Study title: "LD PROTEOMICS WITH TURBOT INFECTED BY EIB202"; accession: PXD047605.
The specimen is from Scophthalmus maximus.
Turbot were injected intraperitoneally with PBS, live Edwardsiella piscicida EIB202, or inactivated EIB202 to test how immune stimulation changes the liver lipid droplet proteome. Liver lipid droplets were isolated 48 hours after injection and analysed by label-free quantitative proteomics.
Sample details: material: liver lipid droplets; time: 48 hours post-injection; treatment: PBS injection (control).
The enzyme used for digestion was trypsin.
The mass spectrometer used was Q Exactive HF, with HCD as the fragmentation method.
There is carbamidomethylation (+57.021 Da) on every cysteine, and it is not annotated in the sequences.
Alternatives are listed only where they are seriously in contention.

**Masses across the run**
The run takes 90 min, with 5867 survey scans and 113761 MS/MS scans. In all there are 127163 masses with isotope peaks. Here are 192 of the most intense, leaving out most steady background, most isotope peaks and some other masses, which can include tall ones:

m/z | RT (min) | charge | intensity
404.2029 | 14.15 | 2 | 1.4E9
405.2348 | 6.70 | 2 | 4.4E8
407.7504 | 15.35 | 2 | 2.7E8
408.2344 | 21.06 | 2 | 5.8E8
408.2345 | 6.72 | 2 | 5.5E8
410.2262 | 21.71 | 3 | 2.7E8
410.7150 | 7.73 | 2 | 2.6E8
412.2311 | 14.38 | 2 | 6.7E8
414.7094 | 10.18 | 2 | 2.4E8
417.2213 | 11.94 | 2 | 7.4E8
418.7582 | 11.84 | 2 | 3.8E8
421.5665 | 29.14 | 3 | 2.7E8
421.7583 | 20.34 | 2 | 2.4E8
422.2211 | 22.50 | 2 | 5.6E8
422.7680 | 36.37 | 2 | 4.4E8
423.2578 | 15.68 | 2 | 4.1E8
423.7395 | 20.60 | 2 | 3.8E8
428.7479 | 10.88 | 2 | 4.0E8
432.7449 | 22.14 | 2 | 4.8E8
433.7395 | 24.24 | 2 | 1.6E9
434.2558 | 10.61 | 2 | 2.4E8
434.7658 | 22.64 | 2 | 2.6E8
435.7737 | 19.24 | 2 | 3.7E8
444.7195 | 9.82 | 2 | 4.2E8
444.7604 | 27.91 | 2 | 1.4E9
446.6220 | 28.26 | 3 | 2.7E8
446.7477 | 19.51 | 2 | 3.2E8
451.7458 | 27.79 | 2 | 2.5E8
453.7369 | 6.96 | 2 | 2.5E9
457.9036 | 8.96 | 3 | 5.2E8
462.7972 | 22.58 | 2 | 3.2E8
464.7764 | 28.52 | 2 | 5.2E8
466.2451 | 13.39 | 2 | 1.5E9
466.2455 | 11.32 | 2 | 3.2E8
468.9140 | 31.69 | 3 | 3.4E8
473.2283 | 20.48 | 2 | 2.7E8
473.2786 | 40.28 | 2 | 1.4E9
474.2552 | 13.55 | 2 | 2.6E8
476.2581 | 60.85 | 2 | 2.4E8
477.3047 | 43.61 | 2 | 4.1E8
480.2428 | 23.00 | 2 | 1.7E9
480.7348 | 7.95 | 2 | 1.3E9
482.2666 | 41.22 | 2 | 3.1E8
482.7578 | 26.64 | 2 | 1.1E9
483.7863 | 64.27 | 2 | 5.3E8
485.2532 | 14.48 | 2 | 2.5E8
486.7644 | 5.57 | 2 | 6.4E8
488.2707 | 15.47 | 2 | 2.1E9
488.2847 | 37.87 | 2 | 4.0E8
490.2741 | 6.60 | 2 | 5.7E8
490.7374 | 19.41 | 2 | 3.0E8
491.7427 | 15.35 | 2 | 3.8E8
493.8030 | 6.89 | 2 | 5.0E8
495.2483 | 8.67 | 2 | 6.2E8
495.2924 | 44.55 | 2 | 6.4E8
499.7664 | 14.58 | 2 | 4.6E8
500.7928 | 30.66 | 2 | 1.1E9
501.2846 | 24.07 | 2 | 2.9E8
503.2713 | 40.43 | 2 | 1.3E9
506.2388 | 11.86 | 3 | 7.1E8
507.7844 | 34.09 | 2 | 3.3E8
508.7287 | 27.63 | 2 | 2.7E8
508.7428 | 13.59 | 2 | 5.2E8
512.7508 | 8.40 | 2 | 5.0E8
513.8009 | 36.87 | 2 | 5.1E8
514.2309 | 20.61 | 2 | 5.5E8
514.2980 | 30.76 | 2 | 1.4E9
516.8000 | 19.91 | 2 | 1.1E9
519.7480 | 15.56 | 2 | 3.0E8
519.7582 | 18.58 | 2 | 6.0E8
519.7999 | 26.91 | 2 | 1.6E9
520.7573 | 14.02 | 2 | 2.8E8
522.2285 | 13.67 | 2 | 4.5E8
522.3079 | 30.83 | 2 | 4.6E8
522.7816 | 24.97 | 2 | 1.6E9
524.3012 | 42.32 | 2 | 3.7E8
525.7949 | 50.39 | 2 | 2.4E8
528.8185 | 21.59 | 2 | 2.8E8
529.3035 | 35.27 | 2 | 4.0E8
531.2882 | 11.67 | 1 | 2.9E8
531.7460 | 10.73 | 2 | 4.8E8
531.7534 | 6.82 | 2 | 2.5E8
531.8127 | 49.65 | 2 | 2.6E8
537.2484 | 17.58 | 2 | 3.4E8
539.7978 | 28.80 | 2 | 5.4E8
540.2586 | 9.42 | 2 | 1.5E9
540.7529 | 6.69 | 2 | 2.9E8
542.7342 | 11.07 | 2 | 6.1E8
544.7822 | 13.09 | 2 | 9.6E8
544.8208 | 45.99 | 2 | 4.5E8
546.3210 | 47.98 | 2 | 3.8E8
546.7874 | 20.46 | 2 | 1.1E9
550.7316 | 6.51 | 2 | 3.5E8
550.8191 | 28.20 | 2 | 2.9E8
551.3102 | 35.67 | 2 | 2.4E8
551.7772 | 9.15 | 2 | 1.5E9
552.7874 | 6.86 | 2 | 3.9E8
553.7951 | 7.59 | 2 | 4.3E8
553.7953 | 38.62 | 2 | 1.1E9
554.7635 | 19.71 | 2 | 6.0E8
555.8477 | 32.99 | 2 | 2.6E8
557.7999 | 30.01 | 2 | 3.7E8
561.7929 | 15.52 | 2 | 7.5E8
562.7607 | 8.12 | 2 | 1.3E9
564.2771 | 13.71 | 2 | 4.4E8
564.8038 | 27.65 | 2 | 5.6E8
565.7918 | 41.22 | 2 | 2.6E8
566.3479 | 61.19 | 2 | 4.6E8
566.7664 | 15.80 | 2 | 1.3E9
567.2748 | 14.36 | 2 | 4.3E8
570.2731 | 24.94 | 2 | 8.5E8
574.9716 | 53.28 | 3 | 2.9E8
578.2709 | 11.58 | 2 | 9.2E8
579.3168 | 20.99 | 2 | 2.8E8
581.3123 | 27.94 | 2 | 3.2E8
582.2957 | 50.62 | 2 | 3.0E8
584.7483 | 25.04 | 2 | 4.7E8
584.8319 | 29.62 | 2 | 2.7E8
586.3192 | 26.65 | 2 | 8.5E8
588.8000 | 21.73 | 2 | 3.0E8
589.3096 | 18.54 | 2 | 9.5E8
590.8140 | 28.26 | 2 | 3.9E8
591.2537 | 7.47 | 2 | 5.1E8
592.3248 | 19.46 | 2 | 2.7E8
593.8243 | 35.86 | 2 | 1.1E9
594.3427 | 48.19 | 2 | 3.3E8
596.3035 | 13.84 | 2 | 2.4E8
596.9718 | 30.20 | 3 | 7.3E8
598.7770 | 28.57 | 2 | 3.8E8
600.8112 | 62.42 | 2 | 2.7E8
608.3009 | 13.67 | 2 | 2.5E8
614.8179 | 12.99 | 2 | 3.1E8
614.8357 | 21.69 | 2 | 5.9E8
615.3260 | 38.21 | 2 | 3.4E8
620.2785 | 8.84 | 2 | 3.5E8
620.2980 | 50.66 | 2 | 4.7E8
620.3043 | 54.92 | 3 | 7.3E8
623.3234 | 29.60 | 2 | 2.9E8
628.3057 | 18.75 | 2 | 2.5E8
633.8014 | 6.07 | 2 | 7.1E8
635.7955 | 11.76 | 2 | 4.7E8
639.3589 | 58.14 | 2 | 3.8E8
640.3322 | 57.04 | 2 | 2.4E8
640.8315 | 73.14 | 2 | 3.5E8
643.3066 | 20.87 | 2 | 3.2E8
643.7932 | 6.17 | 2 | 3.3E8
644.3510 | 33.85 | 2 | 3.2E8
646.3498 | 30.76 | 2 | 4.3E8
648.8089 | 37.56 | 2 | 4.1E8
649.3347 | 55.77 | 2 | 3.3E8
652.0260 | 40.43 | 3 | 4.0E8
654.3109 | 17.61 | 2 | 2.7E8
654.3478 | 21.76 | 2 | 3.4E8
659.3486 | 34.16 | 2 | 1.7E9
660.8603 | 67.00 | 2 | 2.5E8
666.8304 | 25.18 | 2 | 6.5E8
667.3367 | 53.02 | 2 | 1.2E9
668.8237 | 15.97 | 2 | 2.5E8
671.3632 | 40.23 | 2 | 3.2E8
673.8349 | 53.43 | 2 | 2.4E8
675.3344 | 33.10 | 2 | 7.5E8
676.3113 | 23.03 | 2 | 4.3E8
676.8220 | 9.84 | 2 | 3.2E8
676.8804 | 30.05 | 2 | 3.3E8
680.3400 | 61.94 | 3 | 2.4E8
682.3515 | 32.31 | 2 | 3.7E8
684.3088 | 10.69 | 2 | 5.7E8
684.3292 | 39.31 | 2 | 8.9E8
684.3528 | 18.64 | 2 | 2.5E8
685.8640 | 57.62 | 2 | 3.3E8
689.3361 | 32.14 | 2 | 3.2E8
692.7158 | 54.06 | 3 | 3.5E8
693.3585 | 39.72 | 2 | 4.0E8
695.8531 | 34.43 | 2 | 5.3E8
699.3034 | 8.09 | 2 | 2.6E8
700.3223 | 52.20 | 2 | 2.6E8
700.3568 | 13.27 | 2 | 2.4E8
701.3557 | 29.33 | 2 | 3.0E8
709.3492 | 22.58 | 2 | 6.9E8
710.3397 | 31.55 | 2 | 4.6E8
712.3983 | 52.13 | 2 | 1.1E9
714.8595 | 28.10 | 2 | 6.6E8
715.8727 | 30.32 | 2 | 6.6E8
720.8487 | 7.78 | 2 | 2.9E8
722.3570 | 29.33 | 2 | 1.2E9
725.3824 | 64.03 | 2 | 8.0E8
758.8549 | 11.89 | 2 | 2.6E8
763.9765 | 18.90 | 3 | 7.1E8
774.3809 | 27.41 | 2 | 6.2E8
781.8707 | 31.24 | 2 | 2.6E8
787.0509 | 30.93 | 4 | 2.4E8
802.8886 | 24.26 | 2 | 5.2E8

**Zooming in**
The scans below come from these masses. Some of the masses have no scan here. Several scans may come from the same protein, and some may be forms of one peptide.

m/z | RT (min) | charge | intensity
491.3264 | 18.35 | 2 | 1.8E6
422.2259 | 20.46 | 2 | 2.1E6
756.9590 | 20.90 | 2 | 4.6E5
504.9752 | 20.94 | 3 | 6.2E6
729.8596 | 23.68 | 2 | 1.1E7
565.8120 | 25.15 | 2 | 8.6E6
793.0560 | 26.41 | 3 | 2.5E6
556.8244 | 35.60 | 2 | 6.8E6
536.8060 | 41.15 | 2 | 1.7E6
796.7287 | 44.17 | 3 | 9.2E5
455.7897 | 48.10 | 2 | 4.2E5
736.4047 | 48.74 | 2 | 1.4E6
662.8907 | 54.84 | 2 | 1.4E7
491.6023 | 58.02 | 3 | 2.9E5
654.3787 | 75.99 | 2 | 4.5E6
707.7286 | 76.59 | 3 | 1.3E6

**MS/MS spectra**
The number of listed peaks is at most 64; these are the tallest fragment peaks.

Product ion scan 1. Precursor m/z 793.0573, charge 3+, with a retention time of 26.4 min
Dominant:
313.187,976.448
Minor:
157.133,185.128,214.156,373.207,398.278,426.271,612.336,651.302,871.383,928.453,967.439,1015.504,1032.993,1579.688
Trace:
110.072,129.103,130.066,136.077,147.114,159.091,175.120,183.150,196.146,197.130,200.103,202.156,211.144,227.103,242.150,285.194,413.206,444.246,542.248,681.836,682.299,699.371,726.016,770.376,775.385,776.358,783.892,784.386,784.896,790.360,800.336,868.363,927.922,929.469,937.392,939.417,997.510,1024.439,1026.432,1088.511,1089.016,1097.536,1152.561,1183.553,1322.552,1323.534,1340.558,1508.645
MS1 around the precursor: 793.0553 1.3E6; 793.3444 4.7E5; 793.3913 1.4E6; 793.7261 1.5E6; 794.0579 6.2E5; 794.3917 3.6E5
Interpreted peaks: 110.07 -> imm. H, 129.10 -> y1-H2O, 130.07 -> y2-NH3++, 147.11 -> y1, 157.13 -> a2, 183.15 -> internal-IP-CO, 185.13 -> b2, 200.10 -> internal-AQ, 211.14 -> internal-IP, 214.16 -> internal-QI-CO, 227.10 -> internal-PE, 242.15 -> internal-QI, 285.19 -> a3, 313.19 -> b3, 373.21 -> y3, 398.28 -> a4, 413.21 -> internal-PLSD, 426.27 -> b4, 444.25 -> y4, 542.25 -> internal-PLSDE, 612.34 -> y6, 681.84 -> b12++, 699.37 -> y7, 871.38 -> y17++, 927.92 -> y18++, 967.44 -> y19-H2O++, 976.45 -> y19++, 1015.50 -> y11, 1032.99 -> y20++, 1088.51 -> y21-NH3++, 1089.02 -> y21-NH3++ iso1, 1152.56 -> y12
Candidate: LAQIPLSDEEEHSGTASPAAPEK (99%)
Protein: Putative bcl-2-like protein 13-like (SMAX5B_016726, A0A2U9B2Q9)

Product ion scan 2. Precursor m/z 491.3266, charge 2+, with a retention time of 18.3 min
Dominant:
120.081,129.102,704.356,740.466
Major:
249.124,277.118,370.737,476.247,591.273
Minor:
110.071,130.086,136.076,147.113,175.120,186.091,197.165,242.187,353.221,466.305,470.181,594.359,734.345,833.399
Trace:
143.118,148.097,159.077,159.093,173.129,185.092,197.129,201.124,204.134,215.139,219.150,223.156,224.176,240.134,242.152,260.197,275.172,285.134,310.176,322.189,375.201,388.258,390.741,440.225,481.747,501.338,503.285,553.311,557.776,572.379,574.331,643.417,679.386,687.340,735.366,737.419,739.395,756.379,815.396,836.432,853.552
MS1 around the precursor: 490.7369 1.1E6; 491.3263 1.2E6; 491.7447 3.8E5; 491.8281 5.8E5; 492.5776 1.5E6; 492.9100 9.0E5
Interpreted peaks: 129.10 -> y1-H2O, 130.09 -> y1-NH3, 147.11 -> y1, 197.13 -> b4-NH3++, 224.18 -> b2-H2O, 240.13 -> internal-PAA, 242.19 -> b2, 275.17 -> y2, 353.22 -> internal-IPAA, 370.74 -> y7++, 388.26 -> y3, 466.31 -> internal-PAALL, 501.34 -> y4, 572.38 -> y5, 594.36 -> internal-PAALLQ, 643.42 -> y6, 740.47 -> y7, 853.55 -> y8
Candidate: KIPAALLQK (99%)
Protein: Putative leucine-rich alpha-2-glycoprotein-like (LOC118290663, A0A2U9CU15)

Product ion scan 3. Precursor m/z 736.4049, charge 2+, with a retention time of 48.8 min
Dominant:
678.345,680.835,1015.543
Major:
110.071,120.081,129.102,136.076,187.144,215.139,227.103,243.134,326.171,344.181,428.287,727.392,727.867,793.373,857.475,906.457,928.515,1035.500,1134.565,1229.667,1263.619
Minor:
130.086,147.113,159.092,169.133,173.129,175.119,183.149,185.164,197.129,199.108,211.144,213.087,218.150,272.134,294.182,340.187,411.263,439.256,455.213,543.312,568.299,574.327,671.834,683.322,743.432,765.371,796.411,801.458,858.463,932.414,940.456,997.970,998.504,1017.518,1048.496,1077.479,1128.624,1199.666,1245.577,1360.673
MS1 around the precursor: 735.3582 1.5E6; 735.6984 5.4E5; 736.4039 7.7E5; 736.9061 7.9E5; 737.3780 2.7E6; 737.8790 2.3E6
Interpreted peaks: 129.10 -> y1-H2O, 130.09 -> y1-NH3, 147.11 -> y1, 215.14 -> a2, 218.15 -> y2, 243.13 -> b2, 326.17 -> b3-H2O, 344.18 -> b3, 411.26 -> y4-NH3, 428.29 -> y4, 439.26 -> b4-H2O, 543.31 -> y5, 727.39 -> precursor-H2O++, 743.43 -> y7, 857.48 -> y8, 928.52 -> y9, 998.50 -> y10-NH3, 1015.54 -> y10, 1128.62 -> y11, 1229.67 -> y12
Candidate: LETISANSLDPLAK (99%)
Protein: Putative leucine-rich alpha-2-glycoprotein-like (LOC118290663, A0A2U9CU15)
Looks chimeric with: IPEVEIDPEGTFK (2+), giving 211.14 -> b2, 294.18 -> y2, 340.19 -> b3, 568.30 -> b5, 678.35 -> y6, 793.37 -> y7, 796.41 -> b7, 906.46 -> y8, 1035.50 -> y9, 1134.57 -> y10, 1263.62 -> y11, 1360.67 -> y12

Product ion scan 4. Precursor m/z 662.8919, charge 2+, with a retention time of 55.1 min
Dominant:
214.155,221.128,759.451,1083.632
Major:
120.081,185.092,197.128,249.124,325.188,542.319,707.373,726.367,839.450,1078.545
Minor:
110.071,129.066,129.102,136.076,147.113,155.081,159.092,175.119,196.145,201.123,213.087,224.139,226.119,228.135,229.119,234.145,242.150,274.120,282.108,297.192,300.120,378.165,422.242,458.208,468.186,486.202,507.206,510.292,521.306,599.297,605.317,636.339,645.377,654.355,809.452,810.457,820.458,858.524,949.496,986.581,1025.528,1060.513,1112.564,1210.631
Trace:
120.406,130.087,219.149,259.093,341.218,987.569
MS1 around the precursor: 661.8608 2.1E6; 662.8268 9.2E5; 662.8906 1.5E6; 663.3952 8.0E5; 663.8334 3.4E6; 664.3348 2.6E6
Interpreted peaks: 120.08 -> imm. F, 175.12 -> y1, 214.16 -> a2, 224.14 -> b2-H2O, 226.12 -> internal-PGA, 228.14 -> internal-GAV, 242.15 -> b2, 325.19 -> internal-VPQ, 542.32 -> y10++, 645.38 -> b7-H2O, 759.45 -> y6, 858.52 -> y7, 986.58 -> y9, 1083.63 -> y10
Candidate: QIPGAVPQFVLR (90%)
Protein: Ig-like domain-containing protein (F2P81_015056, A0A6A4SC73)
Looks chimeric with: TFEEIADVFQK (2+), giving 147.11 -> y1, 249.12 -> b2, 378.17 -> b3, 422.24 -> y3, 507.21 -> b4, 521.31 -> y4, 636.34 -> y5, 707.37 -> y6, 820.46 -> y7, 949.50 -> y8, 1078.55 -> y9

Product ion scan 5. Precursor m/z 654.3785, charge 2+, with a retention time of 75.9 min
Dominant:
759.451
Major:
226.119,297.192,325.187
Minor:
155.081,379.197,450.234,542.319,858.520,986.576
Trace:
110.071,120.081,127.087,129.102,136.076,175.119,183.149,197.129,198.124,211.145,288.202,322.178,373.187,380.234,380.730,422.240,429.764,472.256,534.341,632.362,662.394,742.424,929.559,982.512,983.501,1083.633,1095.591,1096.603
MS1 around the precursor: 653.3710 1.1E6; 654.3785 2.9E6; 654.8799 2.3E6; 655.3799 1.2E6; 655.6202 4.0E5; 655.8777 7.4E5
Against scan 4, this peptide measures about 17.03 Da lighter. The peaks in common include that scan's y1, y6, y7, y9, y10 and y10++.
Interpreted peaks: 120.08 -> imm. F, 127.09 -> internal-PG-CO, 155.08 -> internal-PG, 175.12 -> y1, 183.15 -> internal-IP-CO, 197.13 -> a2, 198.12 -> internal-PQ-CO, 211.15 -> internal-IP, 226.12 -> internal-PQ, 288.20 -> y2, 322.18 -> b3, 325.19 -> internal-VPQ, 373.19 -> internal-PQF, 379.20 -> b4, 380.23 -> y6++, 422.24 -> a5, 429.76 -> y7++, 450.23 -> b5, 472.26 -> internal-VPQF, 534.34 -> y4, 542.32 -> y10++, 662.39 -> y5, 742.42 -> y6-NH3, 759.45 -> y6, 858.52 -> y7, 929.56 -> y8, 986.58 -> y9, 1083.63 -> y10
Candidate: (pyro)-QIPGAVPQFVLR (99%)
Protein: Ig-like domain-containing protein (F2P81_015056, A0A6A4SC73)

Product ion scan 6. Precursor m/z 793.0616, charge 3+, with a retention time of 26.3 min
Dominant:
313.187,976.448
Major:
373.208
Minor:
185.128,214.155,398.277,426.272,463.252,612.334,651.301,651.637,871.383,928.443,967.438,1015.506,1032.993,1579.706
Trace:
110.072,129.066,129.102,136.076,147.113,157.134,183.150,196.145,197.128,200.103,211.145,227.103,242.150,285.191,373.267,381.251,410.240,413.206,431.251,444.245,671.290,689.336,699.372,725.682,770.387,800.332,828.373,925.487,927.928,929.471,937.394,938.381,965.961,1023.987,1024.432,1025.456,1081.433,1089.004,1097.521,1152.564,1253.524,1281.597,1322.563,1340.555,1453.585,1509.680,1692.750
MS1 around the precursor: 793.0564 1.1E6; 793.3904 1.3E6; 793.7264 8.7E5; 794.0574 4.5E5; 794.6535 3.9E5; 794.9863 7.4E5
The same precursor as scan 1 and at about the same time. Shared peaks include that scan's y6, y7, y11, y12, y17++, y18++, y19++ and y20++.
Interpreted peaks: 110.07 -> imm. H, 129.10 -> y1-H2O, 147.11 -> y1, 157.13 -> a2, 183.15 -> internal-IP-CO, 185.13 -> b2, 200.10 -> internal-AQ, 211.15 -> internal-IP, 214.16 -> internal-QI-CO, 227.10 -> internal-PE, 242.15 -> internal-QI, 285.19 -> a3, 313.19 -> b3, 373.21 -> y3, 398.28 -> a4, 410.24 -> internal-AQIP, 413.21 -> internal-PLSD, 426.27 -> b4, 444.25 -> y4, 612.33 -> y6, 671.29 -> internal-PLSDEE, 699.37 -> y7, 871.38 -> y17++, 927.93 -> y18++, 967.44 -> y19-H2O++, 976.45 -> y19++, 1015.51 -> y11, 1023.99 -> y20-H2O++, 1032.99 -> y20++, 1152.56 -> y12, 1281.60 -> y13
Candidate: LAQIPLSDEEEHSGTASPAAPEK (90%)
Protein: Putative bcl-2-like protein 13-like (SMAX5B_016726, A0A2U9B2Q9)

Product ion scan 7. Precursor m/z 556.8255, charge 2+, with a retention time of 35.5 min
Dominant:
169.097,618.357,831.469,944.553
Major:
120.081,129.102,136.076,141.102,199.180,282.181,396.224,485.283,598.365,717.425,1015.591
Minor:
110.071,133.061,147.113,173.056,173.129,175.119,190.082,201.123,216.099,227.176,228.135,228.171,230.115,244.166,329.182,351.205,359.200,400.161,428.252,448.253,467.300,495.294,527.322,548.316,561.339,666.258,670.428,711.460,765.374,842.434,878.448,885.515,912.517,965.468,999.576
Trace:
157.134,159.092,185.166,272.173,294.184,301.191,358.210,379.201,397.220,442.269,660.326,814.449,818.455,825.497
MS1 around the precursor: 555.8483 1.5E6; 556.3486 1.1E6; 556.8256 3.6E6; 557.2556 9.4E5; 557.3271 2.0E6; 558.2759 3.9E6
Interpreted peaks: 173.13 -> a2, 175.12 -> y1, 201.12 -> b2, 272.17 -> y2, 448.25 -> y9-NH3++, 485.28 -> y5, 548.32 -> precursor-NH3++, 598.37 -> y6, 711.46 -> y7, 825.50 -> y8, 912.52 -> y9, 999.58 -> y10
Candidate: LSSNLLGGVPR (90%)
Protein: Putative leucine-rich alpha-2-glycoprotein-like (LOC118290663, A0A2U9CU15)
Looks chimeric with: PAINVGLSVSR (2+), giving 169.10 -> b2, 282.18 -> b3, 396.22 -> b4, 495.29 -> b5, 561.34 -> y5, 618.36 -> y6, 717.43 -> y7, 831.47 -> y8, 944.55 -> y9, 1015.59 -> y10

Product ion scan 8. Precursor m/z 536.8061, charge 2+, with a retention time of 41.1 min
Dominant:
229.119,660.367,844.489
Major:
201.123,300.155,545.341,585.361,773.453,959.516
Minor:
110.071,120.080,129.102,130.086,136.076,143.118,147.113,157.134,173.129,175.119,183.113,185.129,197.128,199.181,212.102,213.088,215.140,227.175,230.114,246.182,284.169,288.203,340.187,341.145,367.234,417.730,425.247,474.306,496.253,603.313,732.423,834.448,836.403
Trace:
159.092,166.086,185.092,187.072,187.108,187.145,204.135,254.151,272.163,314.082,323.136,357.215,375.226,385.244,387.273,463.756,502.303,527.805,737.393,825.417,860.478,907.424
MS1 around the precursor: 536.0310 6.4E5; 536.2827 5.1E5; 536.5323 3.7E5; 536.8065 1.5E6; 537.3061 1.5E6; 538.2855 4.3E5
Interpreted peaks: 157.13 -> internal-AL-CO, 175.12 -> y1, 185.13 -> internal-AL, 187.07 -> internal-DA, 187.11 -> internal-SV, 201.12 -> a2, 229.12 -> b2, 272.16 -> a3, 288.20 -> y2, 300.16 -> b3, 387.27 -> y3, 474.31 -> y4, 545.34 -> y5, 660.37 -> y6, 773.45 -> y7, 844.49 -> y8, 959.52 -> y9
Candidate: LDALDASVLR (99%)
Protein: Putative leucine-rich alpha-2-glycoprotein-like (LOC118290663, A0A2U9CU15)

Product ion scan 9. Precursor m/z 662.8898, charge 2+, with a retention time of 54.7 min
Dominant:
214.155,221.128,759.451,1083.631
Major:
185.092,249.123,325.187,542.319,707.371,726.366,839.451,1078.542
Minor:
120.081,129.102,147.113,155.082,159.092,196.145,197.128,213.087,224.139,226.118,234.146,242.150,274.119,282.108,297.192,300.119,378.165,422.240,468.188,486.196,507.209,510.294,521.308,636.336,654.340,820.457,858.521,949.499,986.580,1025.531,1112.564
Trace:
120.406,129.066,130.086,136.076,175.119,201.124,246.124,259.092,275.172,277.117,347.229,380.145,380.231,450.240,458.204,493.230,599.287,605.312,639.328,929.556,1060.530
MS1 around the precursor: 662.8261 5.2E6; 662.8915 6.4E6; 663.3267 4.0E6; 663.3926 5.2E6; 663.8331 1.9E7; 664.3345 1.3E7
The same precursor as scan 4 and at about the same time. Shared peaks include scan 4's b2, y1, y6, y7, y9, y10 and y10++.
Interpreted peaks: 120.08 -> imm. F, 175.12 -> y1, 214.16 -> a2, 224.14 -> b2-H2O, 226.12 -> internal-PGA, 242.15 -> b2, 325.19 -> internal-VPQ, 380.23 -> y6++, 422.24 -> internal-PGAVP, 450.24 -> b5-NH3, 542.32 -> y10++, 759.45 -> y6, 858.52 -> y7, 929.56 -> y8, 986.58 -> y9, 1083.63 -> y10
Candidate: QIPGAVPQFVLR (99%)
Protein: Ig-like domain-containing protein (F2P81_015056, A0A6A4SC73)
Looks chimeric with: DPSWISEYISK (2+), giving 147.11 -> y1, 213.09 -> b2, 234.15 -> y2, 300.12 -> b3, 347.23 -> y3, 486.20 -> b4, 510.29 -> y4, 599.29 -> b5, 726.37 -> y6, 839.45 -> y7, 1025.53 -> y8, 1112.56 -> y9

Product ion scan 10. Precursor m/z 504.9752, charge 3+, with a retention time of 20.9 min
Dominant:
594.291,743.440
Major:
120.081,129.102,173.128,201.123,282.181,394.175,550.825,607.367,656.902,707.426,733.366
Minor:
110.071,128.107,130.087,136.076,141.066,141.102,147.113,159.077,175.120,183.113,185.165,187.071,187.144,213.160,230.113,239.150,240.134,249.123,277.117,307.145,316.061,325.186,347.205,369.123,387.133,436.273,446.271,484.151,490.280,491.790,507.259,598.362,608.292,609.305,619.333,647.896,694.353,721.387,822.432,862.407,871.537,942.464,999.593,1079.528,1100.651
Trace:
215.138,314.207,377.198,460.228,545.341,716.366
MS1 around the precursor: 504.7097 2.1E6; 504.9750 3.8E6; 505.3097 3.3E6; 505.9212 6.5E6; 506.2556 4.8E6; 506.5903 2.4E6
Interpreted peaks: 173.13 -> a2, 175.12 -> y1, 183.11 -> b2-H2O, 185.17 -> internal-VL-CO, 187.14 -> internal-LT-CO, 201.12 -> b2, 213.16 -> internal-VL, 215.14 -> internal-LT, 230.11 -> internal-TQ, 282.18 -> b3-H2O, 314.21 -> internal-TVL, 347.21 -> y3, 436.27 -> y8++, 446.27 -> y4, 491.79 -> y9-NH3++, 545.34 -> y5, 550.83 -> y10++, 598.36 -> y11-H2O++, 607.37 -> y11++, 647.90 -> y12-H2O++, 656.90 -> y12++, 707.43 -> y13++, 743.44 -> y7, 871.54 -> y8, 999.59 -> y9, 1100.65 -> y10
Candidate: VTVLTQKPTVVTAR (99%)
Protein: Ig-like domain-containing protein (F2P81_015056, A0A6A4SC73)

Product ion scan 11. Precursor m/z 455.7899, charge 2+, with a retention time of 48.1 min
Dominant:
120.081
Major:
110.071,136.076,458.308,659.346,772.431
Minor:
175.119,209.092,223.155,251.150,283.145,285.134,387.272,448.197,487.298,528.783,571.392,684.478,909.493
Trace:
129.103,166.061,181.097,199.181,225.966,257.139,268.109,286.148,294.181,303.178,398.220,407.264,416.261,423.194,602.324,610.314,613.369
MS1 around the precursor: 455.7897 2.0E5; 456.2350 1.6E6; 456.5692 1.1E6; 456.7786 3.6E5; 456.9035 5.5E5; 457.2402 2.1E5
Interpreted peaks: 175.12 -> y1, 209.09 -> b2-H2O, 387.27 -> y3, 458.31 -> y4, 571.39 -> y5, 684.48 -> y6
Candidate: EPILAVLR (99%)
Protein: Methyltransferase-like 26 (SMAX5B_001989, A0A2U9BQH0)
Looks chimeric with: FYFHLGDALQR (3+), giving 303.18 -> y2, 416.26 -> y3, 487.30 -> y4, 602.32 -> y5, 659.35 -> y6, 772.43 -> y7, 909.49 -> y8

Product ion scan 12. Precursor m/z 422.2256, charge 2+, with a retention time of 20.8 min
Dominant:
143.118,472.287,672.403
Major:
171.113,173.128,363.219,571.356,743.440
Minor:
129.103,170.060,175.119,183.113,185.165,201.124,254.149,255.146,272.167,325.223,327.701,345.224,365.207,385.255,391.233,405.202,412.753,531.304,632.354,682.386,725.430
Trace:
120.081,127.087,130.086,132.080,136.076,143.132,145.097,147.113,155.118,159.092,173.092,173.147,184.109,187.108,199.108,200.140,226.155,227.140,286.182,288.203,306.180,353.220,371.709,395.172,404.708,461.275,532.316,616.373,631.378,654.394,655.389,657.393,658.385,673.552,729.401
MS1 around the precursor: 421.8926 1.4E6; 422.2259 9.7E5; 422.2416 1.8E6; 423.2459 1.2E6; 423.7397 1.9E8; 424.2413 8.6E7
Interpreted peaks: 159.09 -> imm. W, 175.12 -> y1, 184.11 -> a2, 288.20 -> y2, 345.22 -> y3, 365.21 -> y6++, 531.30 -> y4, 632.35 -> y5, 729.40 -> y6
Candidate: NPTWGLR (90%)
Protein: Methyltransferase-like 26 (SMAX5B_001989, A0A2U9BQH0)
Looks chimeric with: VATVSLPR (2+), giving 171.11 -> b2, 385.26 -> y3, 472.29 -> y4, 571.36 -> y5, 672.40 -> y6, 743.44 -> y7

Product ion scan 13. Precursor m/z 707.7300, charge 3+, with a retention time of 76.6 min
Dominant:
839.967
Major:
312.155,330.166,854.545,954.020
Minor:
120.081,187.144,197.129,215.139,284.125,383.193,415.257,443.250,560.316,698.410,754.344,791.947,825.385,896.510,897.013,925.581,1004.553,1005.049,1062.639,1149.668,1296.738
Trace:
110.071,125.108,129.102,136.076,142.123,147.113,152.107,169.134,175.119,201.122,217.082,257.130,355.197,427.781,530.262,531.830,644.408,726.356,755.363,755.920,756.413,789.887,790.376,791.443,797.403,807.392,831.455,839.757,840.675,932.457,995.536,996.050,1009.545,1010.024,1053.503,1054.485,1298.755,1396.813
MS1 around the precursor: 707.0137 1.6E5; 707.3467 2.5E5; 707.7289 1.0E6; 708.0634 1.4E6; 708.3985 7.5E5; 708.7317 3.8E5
Interpreted peaks: 110.07 -> imm. H, 120.08 -> imm. F, 175.12 -> y1, 187.14 -> a2, 197.13 -> b2-H2O, 201.12 -> internal-SL, 215.14 -> b2, 217.08 -> internal-TD, 284.13 -> internal-PAD, 312.16 -> b3-H2O, 330.17 -> b3, 355.20 -> internal-PLGS, 383.19 -> internal-PADV, 415.26 -> a4, 427.78 -> y8++, 443.25 -> b4, 530.26 -> internal-PADVF, 531.83 -> y10++, 644.41 -> y6, 698.41 -> y13++, 755.92 -> y14++, 791.44 -> y15++, 791.95 -> y15++ iso1, 831.46 -> y16-NH3++, 839.97 -> y16++, 854.55 -> y8, 896.51 -> y17++, 897.01 -> y17++ iso1, 925.58 -> y9, 954.02 -> y18++, 995.54 -> y19-H2O++, 1004.55 -> y19++, 1005.05 -> y19++ iso1, 1062.64 -> y10, 1149.67 -> y11, 1296.74 -> y12
Candidate: LTDLPADVFSHAPLGSLVLR (99%)
Protein: Putative leucine-rich alpha-2-glycoprotein-like (LOC118290663, A0A2U9CU15)

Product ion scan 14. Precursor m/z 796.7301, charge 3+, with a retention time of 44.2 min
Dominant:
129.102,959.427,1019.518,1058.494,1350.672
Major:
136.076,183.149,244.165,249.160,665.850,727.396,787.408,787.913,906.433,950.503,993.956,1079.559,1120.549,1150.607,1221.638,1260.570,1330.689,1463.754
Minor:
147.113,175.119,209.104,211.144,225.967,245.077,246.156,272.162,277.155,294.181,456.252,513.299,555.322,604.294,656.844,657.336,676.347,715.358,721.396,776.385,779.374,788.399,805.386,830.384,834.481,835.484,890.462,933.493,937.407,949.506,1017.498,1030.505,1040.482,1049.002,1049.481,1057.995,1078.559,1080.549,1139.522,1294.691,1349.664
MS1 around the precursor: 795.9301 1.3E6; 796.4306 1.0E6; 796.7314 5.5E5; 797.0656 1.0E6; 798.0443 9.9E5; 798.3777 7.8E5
Interpreted peaks: 129.10 -> y1-H2O, 136.08 -> imm. Y, 147.11 -> y1, 183.15 -> internal-PL-CO, 211.14 -> internal-PL, 244.17 -> y2, 245.08 -> internal-DE, 272.16 -> y5++, 456.25 -> b4, 555.32 -> b5, 604.29 -> internal-PLTEY, 656.84 -> y12-H2O++, 657.34 -> y12-NH3++, 665.85 -> y12++, 676.35 -> b12-H2O++, 715.36 -> b6, 727.40 -> y7, 830.38 -> b7, 890.46 -> y8, 959.43 -> b8, 1019.52 -> y9, 1030.51 -> a9, 1040.48 -> b9-H2O, 1058.49 -> b9, 1120.55 -> y10, 1330.69 -> y12
Candidate: RAEVVCDEVPLTEYPSEGLPK (99%)
Protein: Putative leucine-rich alpha-2-glycoprotein-like (LOC118290663, A0A2U9CU15)
Looks chimeric with: KLEAAEDIAFQLSR (2+), giving 175.12 -> y1, 721.40 -> y6, 834.48 -> y7, 949.51 -> y8, 1078.56 -> y9, 1349.66 -> y12

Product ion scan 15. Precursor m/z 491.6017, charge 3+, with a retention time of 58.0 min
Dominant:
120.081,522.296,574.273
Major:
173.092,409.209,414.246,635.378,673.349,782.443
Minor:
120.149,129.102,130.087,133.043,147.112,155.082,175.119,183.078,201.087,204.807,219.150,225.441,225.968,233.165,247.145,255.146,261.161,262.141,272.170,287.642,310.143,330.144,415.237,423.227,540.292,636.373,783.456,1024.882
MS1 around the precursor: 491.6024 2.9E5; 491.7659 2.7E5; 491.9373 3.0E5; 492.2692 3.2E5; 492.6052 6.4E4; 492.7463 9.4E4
Interpreted peaks: 120.08 -> imm. F, 133.04 -> imm. C(cam), 175.12 -> y1, 219.15 -> a2, 233.17 -> internal-FL-CO, 247.15 -> b2, 255.15 -> y2-NH3, 261.16 -> internal-FL, 272.17 -> y2, 287.64 -> y5++, 414.25 -> y4, 574.27 -> y5, 673.35 -> y6, 782.44 -> b7-H2O
Candidate: VFLPETIVCAAPR (95%)
Protein: Putative leucine-rich alpha-2-glycoprotein-like (LOC118290663, A0A2U9CU15)

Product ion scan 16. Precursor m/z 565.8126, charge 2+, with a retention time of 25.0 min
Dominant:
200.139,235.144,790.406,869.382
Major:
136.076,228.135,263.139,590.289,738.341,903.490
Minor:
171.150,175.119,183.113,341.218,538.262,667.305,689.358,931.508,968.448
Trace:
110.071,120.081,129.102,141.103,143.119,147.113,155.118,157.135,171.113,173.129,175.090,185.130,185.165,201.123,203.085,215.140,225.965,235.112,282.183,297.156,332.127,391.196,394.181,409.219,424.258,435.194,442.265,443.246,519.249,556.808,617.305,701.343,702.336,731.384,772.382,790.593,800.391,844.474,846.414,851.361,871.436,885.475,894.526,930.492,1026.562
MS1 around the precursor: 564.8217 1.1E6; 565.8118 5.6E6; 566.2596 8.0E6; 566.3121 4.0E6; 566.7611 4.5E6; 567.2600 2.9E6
Interpreted peaks: 143.12 -> internal-VA-CO, 171.11 -> internal-VA, 173.13 -> internal-TV-CO, 175.12 -> y1, 183.11 -> internal-TV-H2O, 200.14 -> a2, 201.12 -> internal-TV, 215.14 -> internal-LT, 228.14 -> b2, 341.22 -> b3, 391.20 -> y3, 424.26 -> b4-H2O, 442.27 -> b4, 443.25 -> y8-H2O++, 519.25 -> y4, 556.81 -> precursor-H2O++, 590.29 -> y5, 689.36 -> y6, 790.41 -> y7, 885.48 -> y8-H2O, 903.49 -> y8
Candidate: NLLTVAQSER (99%)
Protein: Sulfotransferase (LOC118289162, A0A2U9CY86)
Looks chimeric with: YVMAEEFSR (2+), giving 263.14 -> b2, 394.18 -> b3, 409.22 -> y3, 538.26 -> y4, 667.31 -> y5, 738.34 -> y6, 869.38 -> y7, 968.45 -> y8

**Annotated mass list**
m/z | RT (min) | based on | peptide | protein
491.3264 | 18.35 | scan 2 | KIPAALLQK | Putative leucine-rich alpha-2-glycoprotein-like (A0A2U9CU15)
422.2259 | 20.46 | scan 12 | NPTWGLR | Methyltransferase-like 26 (A0A2U9BQH0)
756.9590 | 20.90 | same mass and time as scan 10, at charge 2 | VTVLTQKPTVVTAR | Ig-like domain-containing protein (A0A6A4SC73)
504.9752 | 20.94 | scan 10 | VTVLTQKPTVVTAR | Ig-like domain-containing protein (A0A6A4SC73)
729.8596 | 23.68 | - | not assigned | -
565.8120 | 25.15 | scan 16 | NLLTVAQSER | Sulfotransferase (A0A2U9CY86)
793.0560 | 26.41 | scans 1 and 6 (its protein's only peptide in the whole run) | LAQIPLSDEEEHSGTASPAAPEK | Putative bcl-2-like protein 13-like (A0A2U9B2Q9) (rests on one peptide)
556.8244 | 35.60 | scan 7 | LSSNLLGGVPR | Putative leucine-rich alpha-2-glycoprotein-like (A0A2U9CU15)
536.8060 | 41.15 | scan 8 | LDALDASVLR | Putative leucine-rich alpha-2-glycoprotein-like (A0A2U9CU15)
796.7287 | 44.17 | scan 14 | RAEVVCDEVPLTEYPSEGLPK | Putative leucine-rich alpha-2-glycoprotein-like (A0A2U9CU15)
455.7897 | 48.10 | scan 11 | EPILAVLR | Methyltransferase-like 26 (A0A2U9BQH0)
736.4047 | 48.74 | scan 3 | LETISANSLDPLAK | Putative leucine-rich alpha-2-glycoprotein-like (A0A2U9CU15)
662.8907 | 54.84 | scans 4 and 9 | QIPGAVPQFVLR | Ig-like domain-containing protein (A0A6A4SC73)
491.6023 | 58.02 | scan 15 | VFLPETIVCAAPR | Putative leucine-rich alpha-2-glycoprotein-like (A0A2U9CU15)
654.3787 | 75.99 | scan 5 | (pyro)-QIPGAVPQFVLR | Ig-like domain-containing protein (A0A6A4SC73)
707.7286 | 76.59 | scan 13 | LTDLPADVFSHAPLGSLVLR | Putative leucine-rich alpha-2-glycoprotein-like (A0A2U9CU15)

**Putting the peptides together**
- Scans 2, 3, 7, 8, 13, 14 and 15: 7 peptides of Putative leucine-rich alpha-2-glycoprotein-like (LOC118290663, A0A2U9CU15). These scans cover residues 32-52, 91-101, 112-131, 161-169, 183-196, 207-216 and 301-313 of its 332 residues.
- Scans 4, 5, 9 and 10: 2 peptides of Ig-like domain-containing protein (F2P81_015056, A0A6A4SC73). These scans cover residues 141-154 and 178-189 of its 321 residues.
- Scans 11 and 12: 2 peptides of Methyltransferase-like 26 (SMAX5B_001989, A0A2U9BQH0). These scans cover residues 12-19 and 163-169 of its 206 residues.